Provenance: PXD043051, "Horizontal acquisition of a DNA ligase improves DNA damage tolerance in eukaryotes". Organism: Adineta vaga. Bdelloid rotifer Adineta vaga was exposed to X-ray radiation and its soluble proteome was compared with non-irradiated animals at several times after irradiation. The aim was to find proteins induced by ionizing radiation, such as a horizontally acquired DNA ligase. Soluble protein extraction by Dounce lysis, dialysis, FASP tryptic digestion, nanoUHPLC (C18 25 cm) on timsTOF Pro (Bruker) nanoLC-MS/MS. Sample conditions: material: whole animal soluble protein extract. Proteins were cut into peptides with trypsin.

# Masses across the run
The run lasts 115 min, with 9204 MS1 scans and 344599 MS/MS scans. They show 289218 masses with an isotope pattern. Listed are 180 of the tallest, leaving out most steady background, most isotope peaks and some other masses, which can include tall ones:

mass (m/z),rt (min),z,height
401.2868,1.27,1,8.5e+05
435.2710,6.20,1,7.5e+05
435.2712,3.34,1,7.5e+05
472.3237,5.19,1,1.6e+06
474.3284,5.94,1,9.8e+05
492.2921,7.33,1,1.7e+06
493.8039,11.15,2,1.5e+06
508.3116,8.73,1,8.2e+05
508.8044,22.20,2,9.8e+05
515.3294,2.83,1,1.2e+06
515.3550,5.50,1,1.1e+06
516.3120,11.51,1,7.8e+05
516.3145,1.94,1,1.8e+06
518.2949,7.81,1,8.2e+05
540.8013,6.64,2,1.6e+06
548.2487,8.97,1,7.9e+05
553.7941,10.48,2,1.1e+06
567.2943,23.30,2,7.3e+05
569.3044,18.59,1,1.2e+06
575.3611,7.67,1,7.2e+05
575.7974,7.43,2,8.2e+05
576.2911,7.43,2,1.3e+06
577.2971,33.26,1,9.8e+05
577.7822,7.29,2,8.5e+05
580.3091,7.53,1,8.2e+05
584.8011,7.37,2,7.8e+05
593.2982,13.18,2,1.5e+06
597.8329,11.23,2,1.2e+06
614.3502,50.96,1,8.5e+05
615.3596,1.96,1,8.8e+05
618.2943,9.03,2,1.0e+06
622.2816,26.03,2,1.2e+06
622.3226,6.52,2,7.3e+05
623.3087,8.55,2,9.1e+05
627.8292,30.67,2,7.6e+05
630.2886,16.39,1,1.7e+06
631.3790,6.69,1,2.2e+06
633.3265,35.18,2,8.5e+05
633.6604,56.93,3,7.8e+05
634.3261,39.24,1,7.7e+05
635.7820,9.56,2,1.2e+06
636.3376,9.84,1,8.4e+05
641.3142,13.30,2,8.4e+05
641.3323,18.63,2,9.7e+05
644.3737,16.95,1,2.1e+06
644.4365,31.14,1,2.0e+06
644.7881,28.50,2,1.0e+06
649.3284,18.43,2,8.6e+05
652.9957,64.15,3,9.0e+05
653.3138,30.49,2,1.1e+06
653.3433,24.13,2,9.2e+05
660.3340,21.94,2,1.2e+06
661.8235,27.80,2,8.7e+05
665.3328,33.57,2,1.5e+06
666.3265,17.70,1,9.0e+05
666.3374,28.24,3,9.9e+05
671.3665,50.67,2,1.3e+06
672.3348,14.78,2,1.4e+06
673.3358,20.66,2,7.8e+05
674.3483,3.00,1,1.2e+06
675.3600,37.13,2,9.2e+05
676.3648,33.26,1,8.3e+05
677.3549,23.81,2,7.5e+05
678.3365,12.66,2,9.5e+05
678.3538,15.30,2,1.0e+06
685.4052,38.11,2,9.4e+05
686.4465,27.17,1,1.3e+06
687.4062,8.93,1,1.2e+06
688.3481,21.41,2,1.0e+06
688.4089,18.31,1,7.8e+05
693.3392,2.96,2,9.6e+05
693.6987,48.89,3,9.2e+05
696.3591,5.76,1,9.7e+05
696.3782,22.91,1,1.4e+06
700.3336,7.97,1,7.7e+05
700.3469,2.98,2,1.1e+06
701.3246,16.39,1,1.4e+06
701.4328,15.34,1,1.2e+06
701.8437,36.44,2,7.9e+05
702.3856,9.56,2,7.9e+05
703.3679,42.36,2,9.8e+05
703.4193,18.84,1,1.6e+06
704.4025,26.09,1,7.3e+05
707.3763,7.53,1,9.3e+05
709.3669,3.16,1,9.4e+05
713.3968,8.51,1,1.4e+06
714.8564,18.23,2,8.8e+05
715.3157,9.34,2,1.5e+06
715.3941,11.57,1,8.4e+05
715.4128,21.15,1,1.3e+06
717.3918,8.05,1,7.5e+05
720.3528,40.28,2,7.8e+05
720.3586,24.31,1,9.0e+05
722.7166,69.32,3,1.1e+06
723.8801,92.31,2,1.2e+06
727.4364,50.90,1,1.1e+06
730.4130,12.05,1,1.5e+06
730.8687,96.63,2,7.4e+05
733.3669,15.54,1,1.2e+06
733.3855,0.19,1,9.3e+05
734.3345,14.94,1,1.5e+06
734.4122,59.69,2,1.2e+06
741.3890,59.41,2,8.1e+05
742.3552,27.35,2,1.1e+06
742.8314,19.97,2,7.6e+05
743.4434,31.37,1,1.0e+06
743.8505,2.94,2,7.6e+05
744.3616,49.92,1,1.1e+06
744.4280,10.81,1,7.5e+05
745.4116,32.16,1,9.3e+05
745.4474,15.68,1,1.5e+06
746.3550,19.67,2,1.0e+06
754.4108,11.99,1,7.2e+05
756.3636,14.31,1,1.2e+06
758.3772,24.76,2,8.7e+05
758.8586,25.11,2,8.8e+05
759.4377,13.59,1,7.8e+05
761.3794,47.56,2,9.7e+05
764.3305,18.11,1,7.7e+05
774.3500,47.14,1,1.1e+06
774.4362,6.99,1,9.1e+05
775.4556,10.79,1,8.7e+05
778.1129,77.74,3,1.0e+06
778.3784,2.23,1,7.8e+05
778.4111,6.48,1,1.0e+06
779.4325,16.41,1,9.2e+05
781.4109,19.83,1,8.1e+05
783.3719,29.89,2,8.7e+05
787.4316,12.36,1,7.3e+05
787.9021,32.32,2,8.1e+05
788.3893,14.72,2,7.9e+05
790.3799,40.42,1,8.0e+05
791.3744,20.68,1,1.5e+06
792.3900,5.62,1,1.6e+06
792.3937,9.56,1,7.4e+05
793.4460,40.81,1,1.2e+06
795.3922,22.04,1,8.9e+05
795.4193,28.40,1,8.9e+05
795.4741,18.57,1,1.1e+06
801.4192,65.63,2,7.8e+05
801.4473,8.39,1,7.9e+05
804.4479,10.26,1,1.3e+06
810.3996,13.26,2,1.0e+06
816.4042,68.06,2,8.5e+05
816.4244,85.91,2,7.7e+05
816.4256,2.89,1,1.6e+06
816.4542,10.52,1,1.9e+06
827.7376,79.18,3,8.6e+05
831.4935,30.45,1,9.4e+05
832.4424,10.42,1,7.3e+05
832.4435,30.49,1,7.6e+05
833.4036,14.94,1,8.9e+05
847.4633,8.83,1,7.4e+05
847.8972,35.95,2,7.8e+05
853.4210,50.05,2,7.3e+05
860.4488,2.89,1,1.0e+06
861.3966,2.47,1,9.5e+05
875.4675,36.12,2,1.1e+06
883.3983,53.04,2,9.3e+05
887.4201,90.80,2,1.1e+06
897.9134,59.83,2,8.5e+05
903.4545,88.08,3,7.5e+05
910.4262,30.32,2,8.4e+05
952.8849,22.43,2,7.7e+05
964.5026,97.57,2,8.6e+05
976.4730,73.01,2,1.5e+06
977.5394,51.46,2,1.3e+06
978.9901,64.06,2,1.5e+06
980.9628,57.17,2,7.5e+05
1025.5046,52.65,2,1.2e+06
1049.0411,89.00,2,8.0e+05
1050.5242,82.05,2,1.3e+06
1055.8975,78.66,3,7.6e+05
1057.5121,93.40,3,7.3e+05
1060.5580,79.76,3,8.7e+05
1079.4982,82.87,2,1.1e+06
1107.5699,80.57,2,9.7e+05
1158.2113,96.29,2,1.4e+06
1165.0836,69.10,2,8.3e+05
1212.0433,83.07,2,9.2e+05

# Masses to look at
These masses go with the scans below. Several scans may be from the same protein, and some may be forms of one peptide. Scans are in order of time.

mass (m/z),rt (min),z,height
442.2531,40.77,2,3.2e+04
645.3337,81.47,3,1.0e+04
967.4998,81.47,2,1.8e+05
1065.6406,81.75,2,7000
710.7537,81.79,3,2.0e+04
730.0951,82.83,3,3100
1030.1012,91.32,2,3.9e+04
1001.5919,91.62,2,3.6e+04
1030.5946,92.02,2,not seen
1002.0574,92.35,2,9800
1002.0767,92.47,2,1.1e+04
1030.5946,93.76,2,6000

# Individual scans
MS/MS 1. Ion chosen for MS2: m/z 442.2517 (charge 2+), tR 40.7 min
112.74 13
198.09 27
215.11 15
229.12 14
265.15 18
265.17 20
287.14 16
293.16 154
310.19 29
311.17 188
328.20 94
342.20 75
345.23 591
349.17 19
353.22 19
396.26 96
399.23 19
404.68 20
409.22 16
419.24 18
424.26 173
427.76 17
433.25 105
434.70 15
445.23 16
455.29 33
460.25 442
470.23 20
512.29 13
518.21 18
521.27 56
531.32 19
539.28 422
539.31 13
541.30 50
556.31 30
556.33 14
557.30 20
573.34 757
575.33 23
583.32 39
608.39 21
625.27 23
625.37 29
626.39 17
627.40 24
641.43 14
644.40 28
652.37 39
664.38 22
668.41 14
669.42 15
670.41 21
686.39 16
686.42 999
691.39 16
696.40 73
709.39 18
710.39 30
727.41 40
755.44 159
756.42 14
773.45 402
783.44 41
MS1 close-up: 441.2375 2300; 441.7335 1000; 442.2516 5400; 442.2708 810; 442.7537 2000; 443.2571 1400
Assigned peaks: 198.09: b(2), 215.11: y(2)-NH3, 293.16: b(3)-H2O, 311.17: b(3), 328.20: y(3)-NH3, 342.20: internal-IID, 345.23: y(3), 396.26: a(4), 399.23: internal-IDLG, 424.26: b(4), 433.25: precursor-H2O^2+, 455.29: internal-IIDL, 460.25: y(4), 521.27: b(5)-H2O, 539.28: b(5), 556.31: y(5)-NH3, 573.34: y(5), 652.37: b(6), 668.41: y(6)-H2O, 686.42: y(6), 691.39: b(7)-H2O, 709.39: b(7), 755.44: y(7)
Top candidate: QS[-18.0106]IIDLGR
Reliability: 40%
Not ruled out: QS[-18.0106]ILDLGR - 40%
These differ only by I and L, which have the same mass.
From: Branched-chain-amino-acid aminotransferase (EDS130_LOCUS19810, A0A814NRB9, Adineta ricciae)

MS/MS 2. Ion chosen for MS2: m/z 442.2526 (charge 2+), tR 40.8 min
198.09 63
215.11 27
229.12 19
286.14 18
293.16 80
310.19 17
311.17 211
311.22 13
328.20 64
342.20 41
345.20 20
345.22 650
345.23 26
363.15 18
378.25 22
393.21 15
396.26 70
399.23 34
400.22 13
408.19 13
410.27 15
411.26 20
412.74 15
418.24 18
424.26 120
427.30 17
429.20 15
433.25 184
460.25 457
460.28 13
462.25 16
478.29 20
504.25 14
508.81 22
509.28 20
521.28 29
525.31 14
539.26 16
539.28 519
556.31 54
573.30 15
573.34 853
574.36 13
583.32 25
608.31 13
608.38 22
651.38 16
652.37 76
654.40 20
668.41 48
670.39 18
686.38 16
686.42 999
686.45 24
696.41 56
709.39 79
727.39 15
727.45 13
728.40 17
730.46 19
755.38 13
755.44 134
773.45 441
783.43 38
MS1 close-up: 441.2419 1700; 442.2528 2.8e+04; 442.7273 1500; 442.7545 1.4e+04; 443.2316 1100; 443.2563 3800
Assigned peaks: 198.09: b(2), 215.11: y(2)-NH3, 229.12: internal-ID, 286.14: internal-DLG, 293.16: b(3)-H2O, 311.17: b(3), 328.20: y(3)-NH3, 342.20: internal-IID, 345.22: y(3), 396.26: a(4), 399.23: internal-IDLG, 424.26: b(4), 433.25: precursor-H2O^2+, 460.25: y(4), 521.28: b(5)-H2O, 539.28: b(5), 556.31: y(5)-NH3, 573.34: y(5), 652.37: b(6), 668.41: y(6)-H2O, 686.42: y(6), 709.39: b(7), 755.44: y(7)
Top candidate: QS[-18.0106]IIDLGR
Reliability: 45%
Not ruled out: QS[-18.0106]ILDLGR - 45%
These differ only by I and L, which have the same mass.
From: Branched-chain-amino-acid aminotransferase (EDS130_LOCUS19810, A0A814NRB9, Adineta ricciae)

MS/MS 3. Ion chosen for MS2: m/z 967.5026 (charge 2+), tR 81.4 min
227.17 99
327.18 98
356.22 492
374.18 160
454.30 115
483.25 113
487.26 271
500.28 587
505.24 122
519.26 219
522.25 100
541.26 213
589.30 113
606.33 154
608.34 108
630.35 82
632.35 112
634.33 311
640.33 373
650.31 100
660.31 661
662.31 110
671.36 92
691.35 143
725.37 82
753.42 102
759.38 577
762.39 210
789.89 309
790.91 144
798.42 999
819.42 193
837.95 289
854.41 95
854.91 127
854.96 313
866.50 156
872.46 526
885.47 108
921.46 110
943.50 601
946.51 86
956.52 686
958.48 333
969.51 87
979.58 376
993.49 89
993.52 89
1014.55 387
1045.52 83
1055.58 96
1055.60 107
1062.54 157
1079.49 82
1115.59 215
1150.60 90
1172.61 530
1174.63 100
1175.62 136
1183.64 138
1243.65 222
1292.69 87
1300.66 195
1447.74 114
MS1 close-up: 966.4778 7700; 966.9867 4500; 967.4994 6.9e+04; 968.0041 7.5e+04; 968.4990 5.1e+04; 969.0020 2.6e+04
Assigned peaks: 227.17: b(2), 356.22: b(3), 483.25: y(4)-NH3, 487.26: b(4), 500.28: y(4), 606.33: a(5), 634.33: b(5), 660.31: y(5), 691.35: b(6), 759.38: y(6), 762.39: b(7), 789.89: y(15)^2+, 819.42: b(8), 854.41: y(16)^2+, 854.91: y(16)^2+ M+1, 872.46: y(7), 943.50: y(8), 958.48: precursor-H2O^2+, 1014.55: y(9), 1062.54: b(11), 1115.59: y(10), 1172.61: y(11), 1175.62: b(12), 1243.65: y(12), 1300.66: y(13), 1447.74: y(14)
Top candidate: LLEMFGAGTAAIVC[+57.0215]PVER
Reliability: 99%
From: Branched-chain-amino-acid aminotransferase (EDS130_LOCUS19810, A0A814NRB9, Adineta ricciae)

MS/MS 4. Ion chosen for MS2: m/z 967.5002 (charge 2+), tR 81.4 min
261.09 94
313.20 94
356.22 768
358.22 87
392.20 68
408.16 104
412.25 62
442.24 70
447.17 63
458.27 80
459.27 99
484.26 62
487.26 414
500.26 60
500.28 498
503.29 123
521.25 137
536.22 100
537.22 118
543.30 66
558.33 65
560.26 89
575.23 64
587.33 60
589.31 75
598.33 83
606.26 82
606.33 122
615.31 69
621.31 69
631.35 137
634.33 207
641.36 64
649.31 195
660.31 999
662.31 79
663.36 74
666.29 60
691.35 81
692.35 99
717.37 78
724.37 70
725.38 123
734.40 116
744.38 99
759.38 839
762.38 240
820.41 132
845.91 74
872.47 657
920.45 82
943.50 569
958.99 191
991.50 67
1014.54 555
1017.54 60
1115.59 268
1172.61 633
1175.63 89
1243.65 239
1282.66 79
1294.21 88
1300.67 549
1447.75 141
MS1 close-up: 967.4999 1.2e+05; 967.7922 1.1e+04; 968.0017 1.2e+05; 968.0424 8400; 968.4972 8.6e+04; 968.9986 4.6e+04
The same precursor as scan 3 and at about the same time. Shared peaks include that scan's y(7), y(8), y(9), y(10), y(11), y(12), y(13) and y(14).
Assigned peaks: 261.09: internal-EM, 356.22: b(3), 408.16: internal-EMF, 487.26: b(4), 500.28: y(4), 521.25: internal-LEMF, 606.33: a(5), 634.33: b(5), 660.31: y(5), 691.35: b(6), 724.37: y(14)^2+, 744.38: b(7)-H2O, 759.38: y(6), 762.38: b(7), 845.91: y(16)-NH3^2+, 872.47: y(7), 920.45: b(9), 943.50: y(8), 958.99: precursor-NH3^2+, 991.50: b(10), 1014.54: y(9), 1115.59: y(10), 1172.61: y(11), 1175.63: b(12), 1243.65: y(12), 1282.66: y(13)-H2O, 1300.67: y(13), 1447.75: y(14)
Top candidate: LLEMFGAGTAAIVC[+57.0215]PVER
Reliability: 99%
From: Branched-chain-amino-acid aminotransferase (EDS130_LOCUS19810, A0A814NRB9, Adineta ricciae)

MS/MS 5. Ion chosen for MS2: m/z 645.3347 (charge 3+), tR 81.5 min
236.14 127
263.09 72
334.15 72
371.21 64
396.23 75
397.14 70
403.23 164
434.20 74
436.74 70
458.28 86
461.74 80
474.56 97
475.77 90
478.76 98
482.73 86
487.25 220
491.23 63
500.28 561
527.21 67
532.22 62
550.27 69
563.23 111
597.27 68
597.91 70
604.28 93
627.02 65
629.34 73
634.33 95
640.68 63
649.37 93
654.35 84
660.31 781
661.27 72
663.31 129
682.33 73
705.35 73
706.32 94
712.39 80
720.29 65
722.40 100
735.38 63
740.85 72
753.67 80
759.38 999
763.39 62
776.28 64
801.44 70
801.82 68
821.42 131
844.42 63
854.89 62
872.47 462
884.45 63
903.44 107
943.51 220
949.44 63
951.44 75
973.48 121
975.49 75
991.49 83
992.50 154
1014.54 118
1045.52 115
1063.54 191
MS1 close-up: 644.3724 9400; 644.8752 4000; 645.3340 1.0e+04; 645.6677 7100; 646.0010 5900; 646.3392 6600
The same neutral mass as scan 4, at another charge and at about the same time. Shared peaks include scan 4's b(5), b(10), y(4), y(5), y(6), y(7), y(8) and y(9).
Assigned peaks: 403.23: y(3), 436.74: y(7)^2+, 500.28: y(4), 634.33: b(5), 660.31: y(5), 759.38: y(6), 872.47: y(7), 943.51: y(8), 973.48: b(10)-H2O, 991.49: b(10), 1014.54: y(9)
Top candidate: LLEMFGAGTAAIVC[+57.0215]PVER
Reliability: 90%
From: Branched-chain-amino-acid aminotransferase (EDS130_LOCUS19810, A0A814NRB9, Adineta ricciae)

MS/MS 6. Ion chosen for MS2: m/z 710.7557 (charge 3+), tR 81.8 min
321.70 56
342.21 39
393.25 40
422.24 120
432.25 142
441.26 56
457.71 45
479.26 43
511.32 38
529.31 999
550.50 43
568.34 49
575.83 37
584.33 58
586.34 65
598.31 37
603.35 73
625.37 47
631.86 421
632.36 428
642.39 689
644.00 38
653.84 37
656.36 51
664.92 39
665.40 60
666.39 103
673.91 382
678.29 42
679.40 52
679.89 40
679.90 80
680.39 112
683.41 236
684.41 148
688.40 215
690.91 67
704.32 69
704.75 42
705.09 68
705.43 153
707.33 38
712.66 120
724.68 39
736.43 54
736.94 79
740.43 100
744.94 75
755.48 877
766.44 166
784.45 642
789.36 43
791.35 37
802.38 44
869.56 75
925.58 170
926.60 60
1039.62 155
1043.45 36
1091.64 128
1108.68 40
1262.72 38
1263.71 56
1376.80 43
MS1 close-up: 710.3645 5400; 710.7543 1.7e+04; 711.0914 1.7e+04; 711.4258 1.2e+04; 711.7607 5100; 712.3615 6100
Assigned peaks: 321.70: y(6)^2+, 342.21: b(4), 422.24: internal-PPLN, 432.25: y(4), 441.26: b(9)^2+, 479.26: internal-PPLNG, 529.31: y(5), 568.34: y(11)-NH3^2+, 584.33: b(6), 603.35: b(12)^2+, 625.37: y(6)-NH3, 631.86: b(13)^2+, 632.36: b(13)^2+ M+1, 642.39: y(6), 664.92: y(13)-H2O^2+, 665.40: b(7)-H2O, 666.39: b(7)-NH3, 673.91: y(13)^2+, 679.40: b(14)-H2O^2+, 679.89: b(14)-NH3^2+, 679.90: b(14)-H2O^2+ M+1, 683.41: b(7), 688.40: b(14)^2+, 704.75: precursor-H2O^3+, 705.09: precursor-NH3^3+, 705.43: precursor-NH3^3+ M+1, 736.43: b(15)-NH3^2+, 736.94: b(15)-NH3^2+ M+1, 744.94: b(15)^2+, 755.48: y(7), 766.44: b(8)-H2O, 784.45: b(8), 925.58: y(9), 1039.62: y(10), 1091.64: b(11), 1262.72: b(13)
Top candidate: KGGVELVTPPLNGLILPGVTR
Reliability: 99%
From: Branched-chain-amino-acid aminotransferase (EDS130_LOCUS19810, A0A814NRB9, Adineta ricciae)

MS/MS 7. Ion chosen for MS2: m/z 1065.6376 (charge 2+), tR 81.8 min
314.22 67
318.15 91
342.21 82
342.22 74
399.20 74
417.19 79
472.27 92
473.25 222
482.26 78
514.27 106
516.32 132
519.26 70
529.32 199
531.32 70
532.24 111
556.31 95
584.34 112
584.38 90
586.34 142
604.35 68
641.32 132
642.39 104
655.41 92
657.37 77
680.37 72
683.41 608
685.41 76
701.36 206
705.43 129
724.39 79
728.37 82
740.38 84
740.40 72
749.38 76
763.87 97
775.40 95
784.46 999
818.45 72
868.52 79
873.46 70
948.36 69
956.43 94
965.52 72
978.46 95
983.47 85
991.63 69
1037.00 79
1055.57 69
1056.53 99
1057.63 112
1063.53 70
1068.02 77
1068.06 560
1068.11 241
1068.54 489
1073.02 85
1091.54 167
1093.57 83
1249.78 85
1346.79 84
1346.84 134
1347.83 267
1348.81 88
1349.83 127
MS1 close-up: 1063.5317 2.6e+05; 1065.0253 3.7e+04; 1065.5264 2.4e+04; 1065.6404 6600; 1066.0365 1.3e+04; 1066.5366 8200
The same neutral mass as scan 6, in a different charge state and at about the same time. The peaks in common include scan 6's b(4), b(6), b(7), b(8), y(5) and y(6).
Assigned peaks: 314.22: a(4), 342.21: b(4), 529.32: y(5), 584.34: b(6), 642.39: y(6), 683.41: b(7), 784.46: b(8), 1249.78: y(12), 1346.79: y(13)
Top candidate: KGGVELVTPPLNGLILPGVTR
Reliability: 90%
From: Branched-chain-amino-acid aminotransferase (EDS130_LOCUS19810, A0A814NRB9, Adineta ricciae)
Apparently also in the isolation window: GIDVQQVSLVINYDLPNSR, 2+, precursor 1065.57. Ions: 473.25: y(4), 641.32: b(6), 701.36: y(6), 978.46: y(8), 1091.54: y(9)

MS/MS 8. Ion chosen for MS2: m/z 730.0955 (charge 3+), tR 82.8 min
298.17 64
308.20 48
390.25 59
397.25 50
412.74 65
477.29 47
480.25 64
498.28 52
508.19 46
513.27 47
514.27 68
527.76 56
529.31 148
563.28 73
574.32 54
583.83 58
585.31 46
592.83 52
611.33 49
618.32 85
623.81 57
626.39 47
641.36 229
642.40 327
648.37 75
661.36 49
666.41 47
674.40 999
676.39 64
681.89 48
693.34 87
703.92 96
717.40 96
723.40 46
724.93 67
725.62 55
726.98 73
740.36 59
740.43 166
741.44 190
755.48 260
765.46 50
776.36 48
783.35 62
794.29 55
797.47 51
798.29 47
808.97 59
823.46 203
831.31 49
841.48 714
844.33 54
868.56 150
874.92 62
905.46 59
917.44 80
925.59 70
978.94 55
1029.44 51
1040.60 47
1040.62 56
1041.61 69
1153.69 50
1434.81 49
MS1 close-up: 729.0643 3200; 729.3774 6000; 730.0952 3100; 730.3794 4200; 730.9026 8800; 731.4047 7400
Assigned peaks: 298.17: internal-VTP, 308.20: internal-PPL, 412.74: b(8)-NH3^2+, 480.25: internal-PPLDG, 529.31: y(5), 641.36: b(6), 642.40: y(6), 674.40: y(13)^2+, 717.40: b(14)^2+, 723.40: b(7)-NH3, 724.93: y(14)^2+, 740.43: b(7), 755.48: y(7), 765.46: y(15)-H2O^2+, 823.46: b(8)-H2O, 841.48: b(8), 868.56: y(8), 925.59: y(9), 1040.62: y(10), 1153.69: y(11)
Top candidate: K[+57.0215]GGVEIVTPPLDGLILPGVTR
Reliability: 65%
Not ruled out: KGGVE[+57.0215]IVTPPLDGLILPGVTR - 5%
The fragments leave the site open.
From: Branched-chain-amino-acid aminotransferase (EDS130_LOCUS19810, A0A814NRB9, Adineta ricciae) (or a close relative), if the peptide is right

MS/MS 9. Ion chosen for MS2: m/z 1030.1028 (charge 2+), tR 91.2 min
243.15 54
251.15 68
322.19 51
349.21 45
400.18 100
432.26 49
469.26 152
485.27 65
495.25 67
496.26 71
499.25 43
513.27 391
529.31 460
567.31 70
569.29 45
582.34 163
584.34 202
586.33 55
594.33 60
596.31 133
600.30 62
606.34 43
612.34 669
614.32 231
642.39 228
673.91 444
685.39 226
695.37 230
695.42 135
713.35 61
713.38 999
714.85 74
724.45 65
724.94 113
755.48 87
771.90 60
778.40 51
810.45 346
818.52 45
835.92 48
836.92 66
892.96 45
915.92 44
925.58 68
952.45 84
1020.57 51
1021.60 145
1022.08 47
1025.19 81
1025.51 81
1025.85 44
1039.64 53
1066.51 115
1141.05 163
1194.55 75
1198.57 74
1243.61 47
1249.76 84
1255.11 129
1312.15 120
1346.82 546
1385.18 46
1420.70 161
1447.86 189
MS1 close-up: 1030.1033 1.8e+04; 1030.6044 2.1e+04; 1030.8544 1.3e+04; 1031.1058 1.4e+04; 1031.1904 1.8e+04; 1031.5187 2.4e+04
Assigned peaks: 243.15: a(3), 400.18: b(4), 432.26: y(4), 485.27: a(5), 495.25: b(5)-H2O, 513.27: b(5), 529.31: y(5), 584.34: a(6), 594.33: b(6)-H2O, 612.34: b(6), 642.39: y(6), 673.91: y(13)^2+, 685.39: a(7), 695.37: b(7)-H2O, 713.38: b(7), 724.45: y(14)^2+, 755.48: y(7), 925.58: y(9), 1020.57: b(10), 1021.60: precursor-NH3^2+, 1039.64: y(10), 1249.76: y(12), 1346.82: y(13), 1447.86: y(14)
Top candidate: [+57.0215]-GGVELVTPPLNGLILPGVTR
Reliability: 45%
Not ruled out: GGVE[+57.0215]LVTPPLNGLILPGVTR - 25%
The fragments leave the site open.
From: Branched-chain-amino-acid aminotransferase (EDS130_LOCUS19810, A0A814NRB9, Adineta ricciae), if the peptide is right

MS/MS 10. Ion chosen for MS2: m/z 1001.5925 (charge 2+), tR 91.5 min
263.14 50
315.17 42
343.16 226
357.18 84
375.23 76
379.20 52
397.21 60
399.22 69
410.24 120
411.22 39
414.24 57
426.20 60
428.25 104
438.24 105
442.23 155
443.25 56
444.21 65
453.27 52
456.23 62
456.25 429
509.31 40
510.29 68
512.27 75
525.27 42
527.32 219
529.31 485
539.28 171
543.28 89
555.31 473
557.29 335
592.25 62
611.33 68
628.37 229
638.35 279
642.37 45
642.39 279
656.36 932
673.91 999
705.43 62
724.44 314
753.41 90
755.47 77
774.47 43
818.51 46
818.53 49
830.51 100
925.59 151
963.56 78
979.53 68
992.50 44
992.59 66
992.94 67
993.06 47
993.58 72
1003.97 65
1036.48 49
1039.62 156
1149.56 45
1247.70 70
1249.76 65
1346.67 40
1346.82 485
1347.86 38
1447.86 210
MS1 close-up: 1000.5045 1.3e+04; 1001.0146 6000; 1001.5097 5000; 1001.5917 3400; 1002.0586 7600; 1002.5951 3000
Compared with scan 6, the neutral mass is about 128.07 Da lighter. The peaks in common include scan 6's y(5), y(6), y(7), y(9), y(10) and y(13)^2+. Shifted by that mass: scan 6's b(11) to 963.56 (b(10) here).
Assigned peaks: 315.17: a(4), 343.16: b(4), 375.23: y(3), 399.22: internal-GVEL, 428.25: a(5), 438.24: b(5)-H2O, 443.25: internal-ELVT, 456.25: b(5), 527.32: a(6), 529.31: y(5), 555.31: b(6), 628.37: a(7), 638.35: b(7)-H2O, 642.39: y(6), 656.36: b(7), 673.91: y(13)^2+, 724.44: y(14)^2+, 753.41: b(8), 755.47: y(7), 830.51: y(16)^2+, 925.59: y(9), 963.56: b(10), 992.59: precursor-H2O^2+, 993.06: precursor-NH3^2+, 1039.62: y(10), 1247.70: b(13), 1249.76: y(12), 1346.82: y(13), 1447.86: y(14)
Top candidate: GGVELVTPPLNGLILPGVTR
Reliability: 99%
From: Branched-chain-amino-acid aminotransferase (EDS130_LOCUS19810, A0A814NRB9, Adineta ricciae)

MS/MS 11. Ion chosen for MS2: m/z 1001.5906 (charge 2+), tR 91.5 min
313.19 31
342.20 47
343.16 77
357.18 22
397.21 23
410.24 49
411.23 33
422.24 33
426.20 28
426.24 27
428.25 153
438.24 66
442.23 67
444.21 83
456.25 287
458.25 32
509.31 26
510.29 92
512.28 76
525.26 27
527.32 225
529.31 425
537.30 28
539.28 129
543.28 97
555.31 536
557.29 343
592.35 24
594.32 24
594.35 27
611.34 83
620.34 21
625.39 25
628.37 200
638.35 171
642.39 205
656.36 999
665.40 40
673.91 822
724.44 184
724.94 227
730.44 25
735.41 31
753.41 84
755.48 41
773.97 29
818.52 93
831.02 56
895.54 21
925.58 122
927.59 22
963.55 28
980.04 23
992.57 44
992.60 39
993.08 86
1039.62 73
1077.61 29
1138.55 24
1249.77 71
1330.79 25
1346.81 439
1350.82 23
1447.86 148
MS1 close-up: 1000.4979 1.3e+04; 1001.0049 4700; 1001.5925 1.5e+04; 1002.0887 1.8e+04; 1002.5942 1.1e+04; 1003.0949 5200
The same precursor as scan 10 and at about the same time. The peaks in common include scan 10's y(7), y(9), y(10), y(12), y(13), y(13)^2+, y(14) and y(14)^2+.
Assigned peaks: 342.20: internal-VEL, 343.16: b(4), 428.25: a(5), 438.24: b(5)-H2O, 456.25: b(5), 512.28: y(5)-NH3, 527.32: a(6), 529.31: y(5), 537.30: b(6)-H2O, 555.31: b(6), 625.39: y(12)^2+, 628.37: a(7), 638.35: b(7)-H2O, 642.39: y(6), 656.36: b(7), 665.40: y(13)-NH3^2+, 673.91: y(13)^2+, 724.44: y(14)^2+, 724.94: y(14)^2+ M+1, 735.41: b(8)-H2O, 753.41: b(8), 755.48: y(7), 773.97: y(15)^2+, 925.58: y(9), 963.55: b(10), 992.57: precursor-H2O^2+, 993.08: precursor-NH3^2+, 1039.62: y(10), 1077.61: b(11), 1249.77: y(12), 1346.81: y(13), 1447.86: y(14)
Top candidate: GGVELVTPPLNGLILPGVTR
Reliability: 99%
From: Branched-chain-amino-acid aminotransferase (EDS130_LOCUS19810, A0A814NRB9, Adineta ricciae)

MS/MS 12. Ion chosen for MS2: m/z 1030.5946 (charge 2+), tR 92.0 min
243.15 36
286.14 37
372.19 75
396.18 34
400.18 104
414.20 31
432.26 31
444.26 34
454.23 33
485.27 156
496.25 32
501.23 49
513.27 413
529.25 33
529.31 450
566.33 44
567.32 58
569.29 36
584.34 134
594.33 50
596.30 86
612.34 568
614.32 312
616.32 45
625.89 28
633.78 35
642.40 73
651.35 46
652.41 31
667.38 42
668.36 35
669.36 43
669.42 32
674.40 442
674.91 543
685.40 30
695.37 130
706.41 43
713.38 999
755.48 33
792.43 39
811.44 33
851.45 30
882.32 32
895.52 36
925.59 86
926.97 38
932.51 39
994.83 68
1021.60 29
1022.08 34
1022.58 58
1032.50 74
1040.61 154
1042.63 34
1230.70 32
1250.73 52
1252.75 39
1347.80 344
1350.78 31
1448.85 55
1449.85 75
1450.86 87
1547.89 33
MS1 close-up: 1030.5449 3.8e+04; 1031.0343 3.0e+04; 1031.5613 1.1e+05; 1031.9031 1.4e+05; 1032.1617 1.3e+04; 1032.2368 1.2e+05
Assigned peaks: 243.15: a(3), 286.14: internal-GVE, 372.19: a(4), 400.18: b(4), 432.26: y(4), 485.27: a(5), 513.27: b(5), 529.31: y(5), 584.34: a(6), 594.33: b(6)-H2O, 612.34: b(6), 642.40: y(6), 674.40: y(13)^2+, 674.91: y(13)^2+ M+1, 695.37: b(7)-H2O, 713.38: b(7), 755.48: y(7), 925.59: y(9), 1021.60: precursor-H2O^2+, 1022.08: precursor-NH3^2+, 1022.58: precursor-NH3^2+ M+1, 1040.61: y(10), 1347.80: y(13), 1448.85: y(14), 1449.85: y(14) M+1, 1450.86: y(14) M+2
Top candidate: [+57.0215]-GGVEIVTPPLDGLILPGVTR
Reliability: 35%
Not ruled out: [+57.0215]-GGVELVTPPLDGLILPGVTR - 35%
These differ only by I and L, which have the same mass.
From: Branched-chain-amino-acid aminotransferase (EDS130_LOCUS19810, A0A814NRB9, Adineta ricciae) (or a close relative), if the peptide is right

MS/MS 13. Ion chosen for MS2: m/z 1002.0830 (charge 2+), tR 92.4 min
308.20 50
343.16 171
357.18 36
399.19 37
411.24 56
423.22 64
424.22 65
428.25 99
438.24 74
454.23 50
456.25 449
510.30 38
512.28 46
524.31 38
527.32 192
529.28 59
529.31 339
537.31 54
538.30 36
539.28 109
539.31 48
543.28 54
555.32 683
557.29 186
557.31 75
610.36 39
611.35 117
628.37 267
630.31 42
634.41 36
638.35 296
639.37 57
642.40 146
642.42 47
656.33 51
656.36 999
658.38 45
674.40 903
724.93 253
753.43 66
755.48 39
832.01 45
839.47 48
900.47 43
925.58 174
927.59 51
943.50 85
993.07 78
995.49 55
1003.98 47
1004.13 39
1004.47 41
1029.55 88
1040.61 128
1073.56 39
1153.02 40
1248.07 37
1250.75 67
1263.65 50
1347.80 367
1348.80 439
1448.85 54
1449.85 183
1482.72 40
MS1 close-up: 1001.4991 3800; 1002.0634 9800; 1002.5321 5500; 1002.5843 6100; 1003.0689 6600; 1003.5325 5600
Assigned peaks: 343.16: b(4), 428.25: a(5), 438.24: b(5)-H2O, 456.25: b(5), 512.28: y(5)-NH3, 527.32: a(6), 529.31: y(5), 537.31: b(6)-H2O, 555.32: b(6), 628.37: a(7), 638.35: b(7)-H2O, 642.40: y(6), 656.36: b(7), 674.40: y(13)^2+, 724.93: y(14)^2+, 755.48: y(7), 925.58: y(9), 993.07: precursor-H2O^2+, 1040.61: y(10), 1250.75: y(12), 1347.80: y(13), 1348.80: y(13) M+1, 1448.85: y(14)
Top candidate: GGVEIVTPPLDGLILPGVTR
Reliability: 50%
Not ruled out: GGVELVTPPLDGLILPGVTR - 50%
These differ only by I and L, which have the same mass.
From: Branched-chain-amino-acid aminotransferase (EDS130_LOCUS19810, A0A814NRB9, Adineta ricciae) (or a close relative)

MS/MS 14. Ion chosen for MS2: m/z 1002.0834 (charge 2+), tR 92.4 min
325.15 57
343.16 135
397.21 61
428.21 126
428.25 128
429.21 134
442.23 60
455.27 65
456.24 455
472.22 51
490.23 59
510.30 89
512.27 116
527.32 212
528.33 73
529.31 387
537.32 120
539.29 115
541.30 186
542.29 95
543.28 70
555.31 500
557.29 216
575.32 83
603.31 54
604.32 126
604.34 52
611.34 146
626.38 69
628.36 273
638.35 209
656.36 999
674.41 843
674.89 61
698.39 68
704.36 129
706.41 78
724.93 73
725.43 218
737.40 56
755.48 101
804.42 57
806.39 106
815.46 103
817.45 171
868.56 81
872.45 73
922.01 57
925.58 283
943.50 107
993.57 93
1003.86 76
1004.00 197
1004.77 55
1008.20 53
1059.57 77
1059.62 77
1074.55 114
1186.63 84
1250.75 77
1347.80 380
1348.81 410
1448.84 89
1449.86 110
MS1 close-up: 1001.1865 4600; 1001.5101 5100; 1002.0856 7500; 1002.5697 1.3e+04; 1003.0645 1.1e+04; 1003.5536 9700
Assigned peaks: 325.15: b(4)-H2O, 343.16: b(4), 456.24: b(5), 527.32: a(6), 529.31: y(5), 555.31: b(6), 628.36: a(7), 638.35: b(7)-H2O, 656.36: b(7), 674.41: y(13)^2+, 724.93: y(14)^2+, 755.48: y(7), 868.56: y(8), 925.58: y(9), 993.57: precursor-NH3^2+, 1250.75: y(12), 1347.80: y(13), 1348.81: y(13) M+1, 1448.84: y(14)
Top candidate: GGVEIVTPPLDGLILPGVTR
Reliability: 45%
Not ruled out: GGVELVTPPLDGLILPGVTR - 45%
These differ only by I and L, which have the same mass.
From: Branched-chain-amino-acid aminotransferase (EDS130_LOCUS19810, A0A814NRB9, Adineta ricciae) (or a close relative)

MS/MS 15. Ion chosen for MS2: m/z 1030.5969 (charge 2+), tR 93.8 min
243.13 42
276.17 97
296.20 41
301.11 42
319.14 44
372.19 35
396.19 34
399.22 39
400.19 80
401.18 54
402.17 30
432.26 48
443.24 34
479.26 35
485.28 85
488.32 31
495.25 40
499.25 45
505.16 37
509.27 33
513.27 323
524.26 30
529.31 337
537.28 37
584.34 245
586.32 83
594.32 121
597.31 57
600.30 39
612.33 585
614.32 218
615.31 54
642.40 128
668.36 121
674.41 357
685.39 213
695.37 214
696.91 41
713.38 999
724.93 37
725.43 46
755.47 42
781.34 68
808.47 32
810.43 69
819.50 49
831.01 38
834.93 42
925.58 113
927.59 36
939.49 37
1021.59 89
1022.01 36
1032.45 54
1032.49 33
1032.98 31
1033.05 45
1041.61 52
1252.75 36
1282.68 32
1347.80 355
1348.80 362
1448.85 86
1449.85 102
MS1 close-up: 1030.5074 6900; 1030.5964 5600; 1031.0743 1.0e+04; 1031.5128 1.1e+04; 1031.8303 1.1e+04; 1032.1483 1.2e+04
Assigned peaks: 276.17: y(2), 400.19: b(4), 432.26: y(4), 485.28: a(5), 495.25: b(5)-H2O, 513.27: b(5), 529.31: y(5), 584.34: a(6), 594.32: b(6)-H2O, 612.33: b(6), 642.40: y(6), 674.41: y(13)^2+, 685.39: a(7), 695.37: b(7)-H2O, 713.38: b(7), 724.93: y(14)^2+, 725.43: y(14)^2+ M+1, 755.47: y(7), 810.43: b(8), 831.01: y(16)^2+, 925.58: y(9), 1021.59: precursor-H2O^2+, 1347.80: y(13), 1348.80: y(13) M+1, 1448.85: y(14), 1449.85: y(14) M+1
Top candidate: GGVE[+57.0215]IVTPPLDGLILPGVTR
Reliability: 30%
Not ruled out: [+57.0215]-GGVEIVTPPLDGLILPGVTR - 20%; [+57.0215]-GGVELVTPPLDGLILPGVTR - 20%
From: Branched-chain-amino-acid aminotransferase (EDS130_LOCUS19810, A0A814NRB9, Adineta ricciae) (or a close relative), if the peptide is right

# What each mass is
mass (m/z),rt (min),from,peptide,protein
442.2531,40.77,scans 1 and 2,QS[-18.0106]IIDLGR (I or L uncertain),Branched-chain-amino-acid aminotransferase (A0A814NRB9)
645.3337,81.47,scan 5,LLEMFGAGTAAIVC[+57.0215]PVER,Branched-chain-amino-acid aminotransferase (A0A814NRB9)
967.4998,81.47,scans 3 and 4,LLEMFGAGTAAIVC[+57.0215]PVER,Branched-chain-amino-acid aminotransferase (A0A814NRB9)
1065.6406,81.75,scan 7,KGGVELVTPPLNGLILPGVTR,Branched-chain-amino-acid aminotransferase (A0A814NRB9)
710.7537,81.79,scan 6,KGGVELVTPPLNGLILPGVTR,Branched-chain-amino-acid aminotransferase (A0A814NRB9)
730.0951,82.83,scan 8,K[+57.0215]GGVEIVTPPLDGLILPGVTR (uncertain),"Branched-chain-amino-acid aminotransferase (A0A814NRB9) (or a close relative), if the peptide is right"
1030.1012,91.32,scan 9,[+57.0215]-GGVELVTPPLNGLILPGVTR (only a guess),"Branched-chain-amino-acid aminotransferase (A0A814NRB9), if the peptide is right"
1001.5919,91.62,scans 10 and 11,GGVELVTPPLNGLILPGVTR,Branched-chain-amino-acid aminotransferase (A0A814NRB9)
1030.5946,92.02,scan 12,[+57.0215]-GGVEIVTPPLDGLILPGVTR (only a guess),"Branched-chain-amino-acid aminotransferase (A0A814NRB9) (or a close relative), if the peptide is right"
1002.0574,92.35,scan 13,GGVEIVTPPLDGLILPGVTR (I or L uncertain),Branched-chain-amino-acid aminotransferase (A0A814NRB9) (or a close relative)
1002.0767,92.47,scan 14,GGVEIVTPPLDGLILPGVTR (I or L uncertain),Branched-chain-amino-acid aminotransferase (A0A814NRB9) (or a close relative)
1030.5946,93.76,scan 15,GGVE[+57.0215]IVTPPLDGLILPGVTR (only a guess),"Branched-chain-amino-acid aminotransferase (A0A814NRB9) (or a close relative), if the peptide is right"

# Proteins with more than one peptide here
- Scans 1, 2, 3, 4, 5, 6, 7, 10, 11, 13 and 14: 5 peptides of Branched-chain-amino-acid aminotransferase (EDS130_LOCUS19810, A0A814NRB9, Adineta ricciae). These scans cover residues 279-307 and 333-350 of its 1075 residues. 1 of the peptides could also come from a close relative. Scans 8, 9, 12 and 15 may belong here too.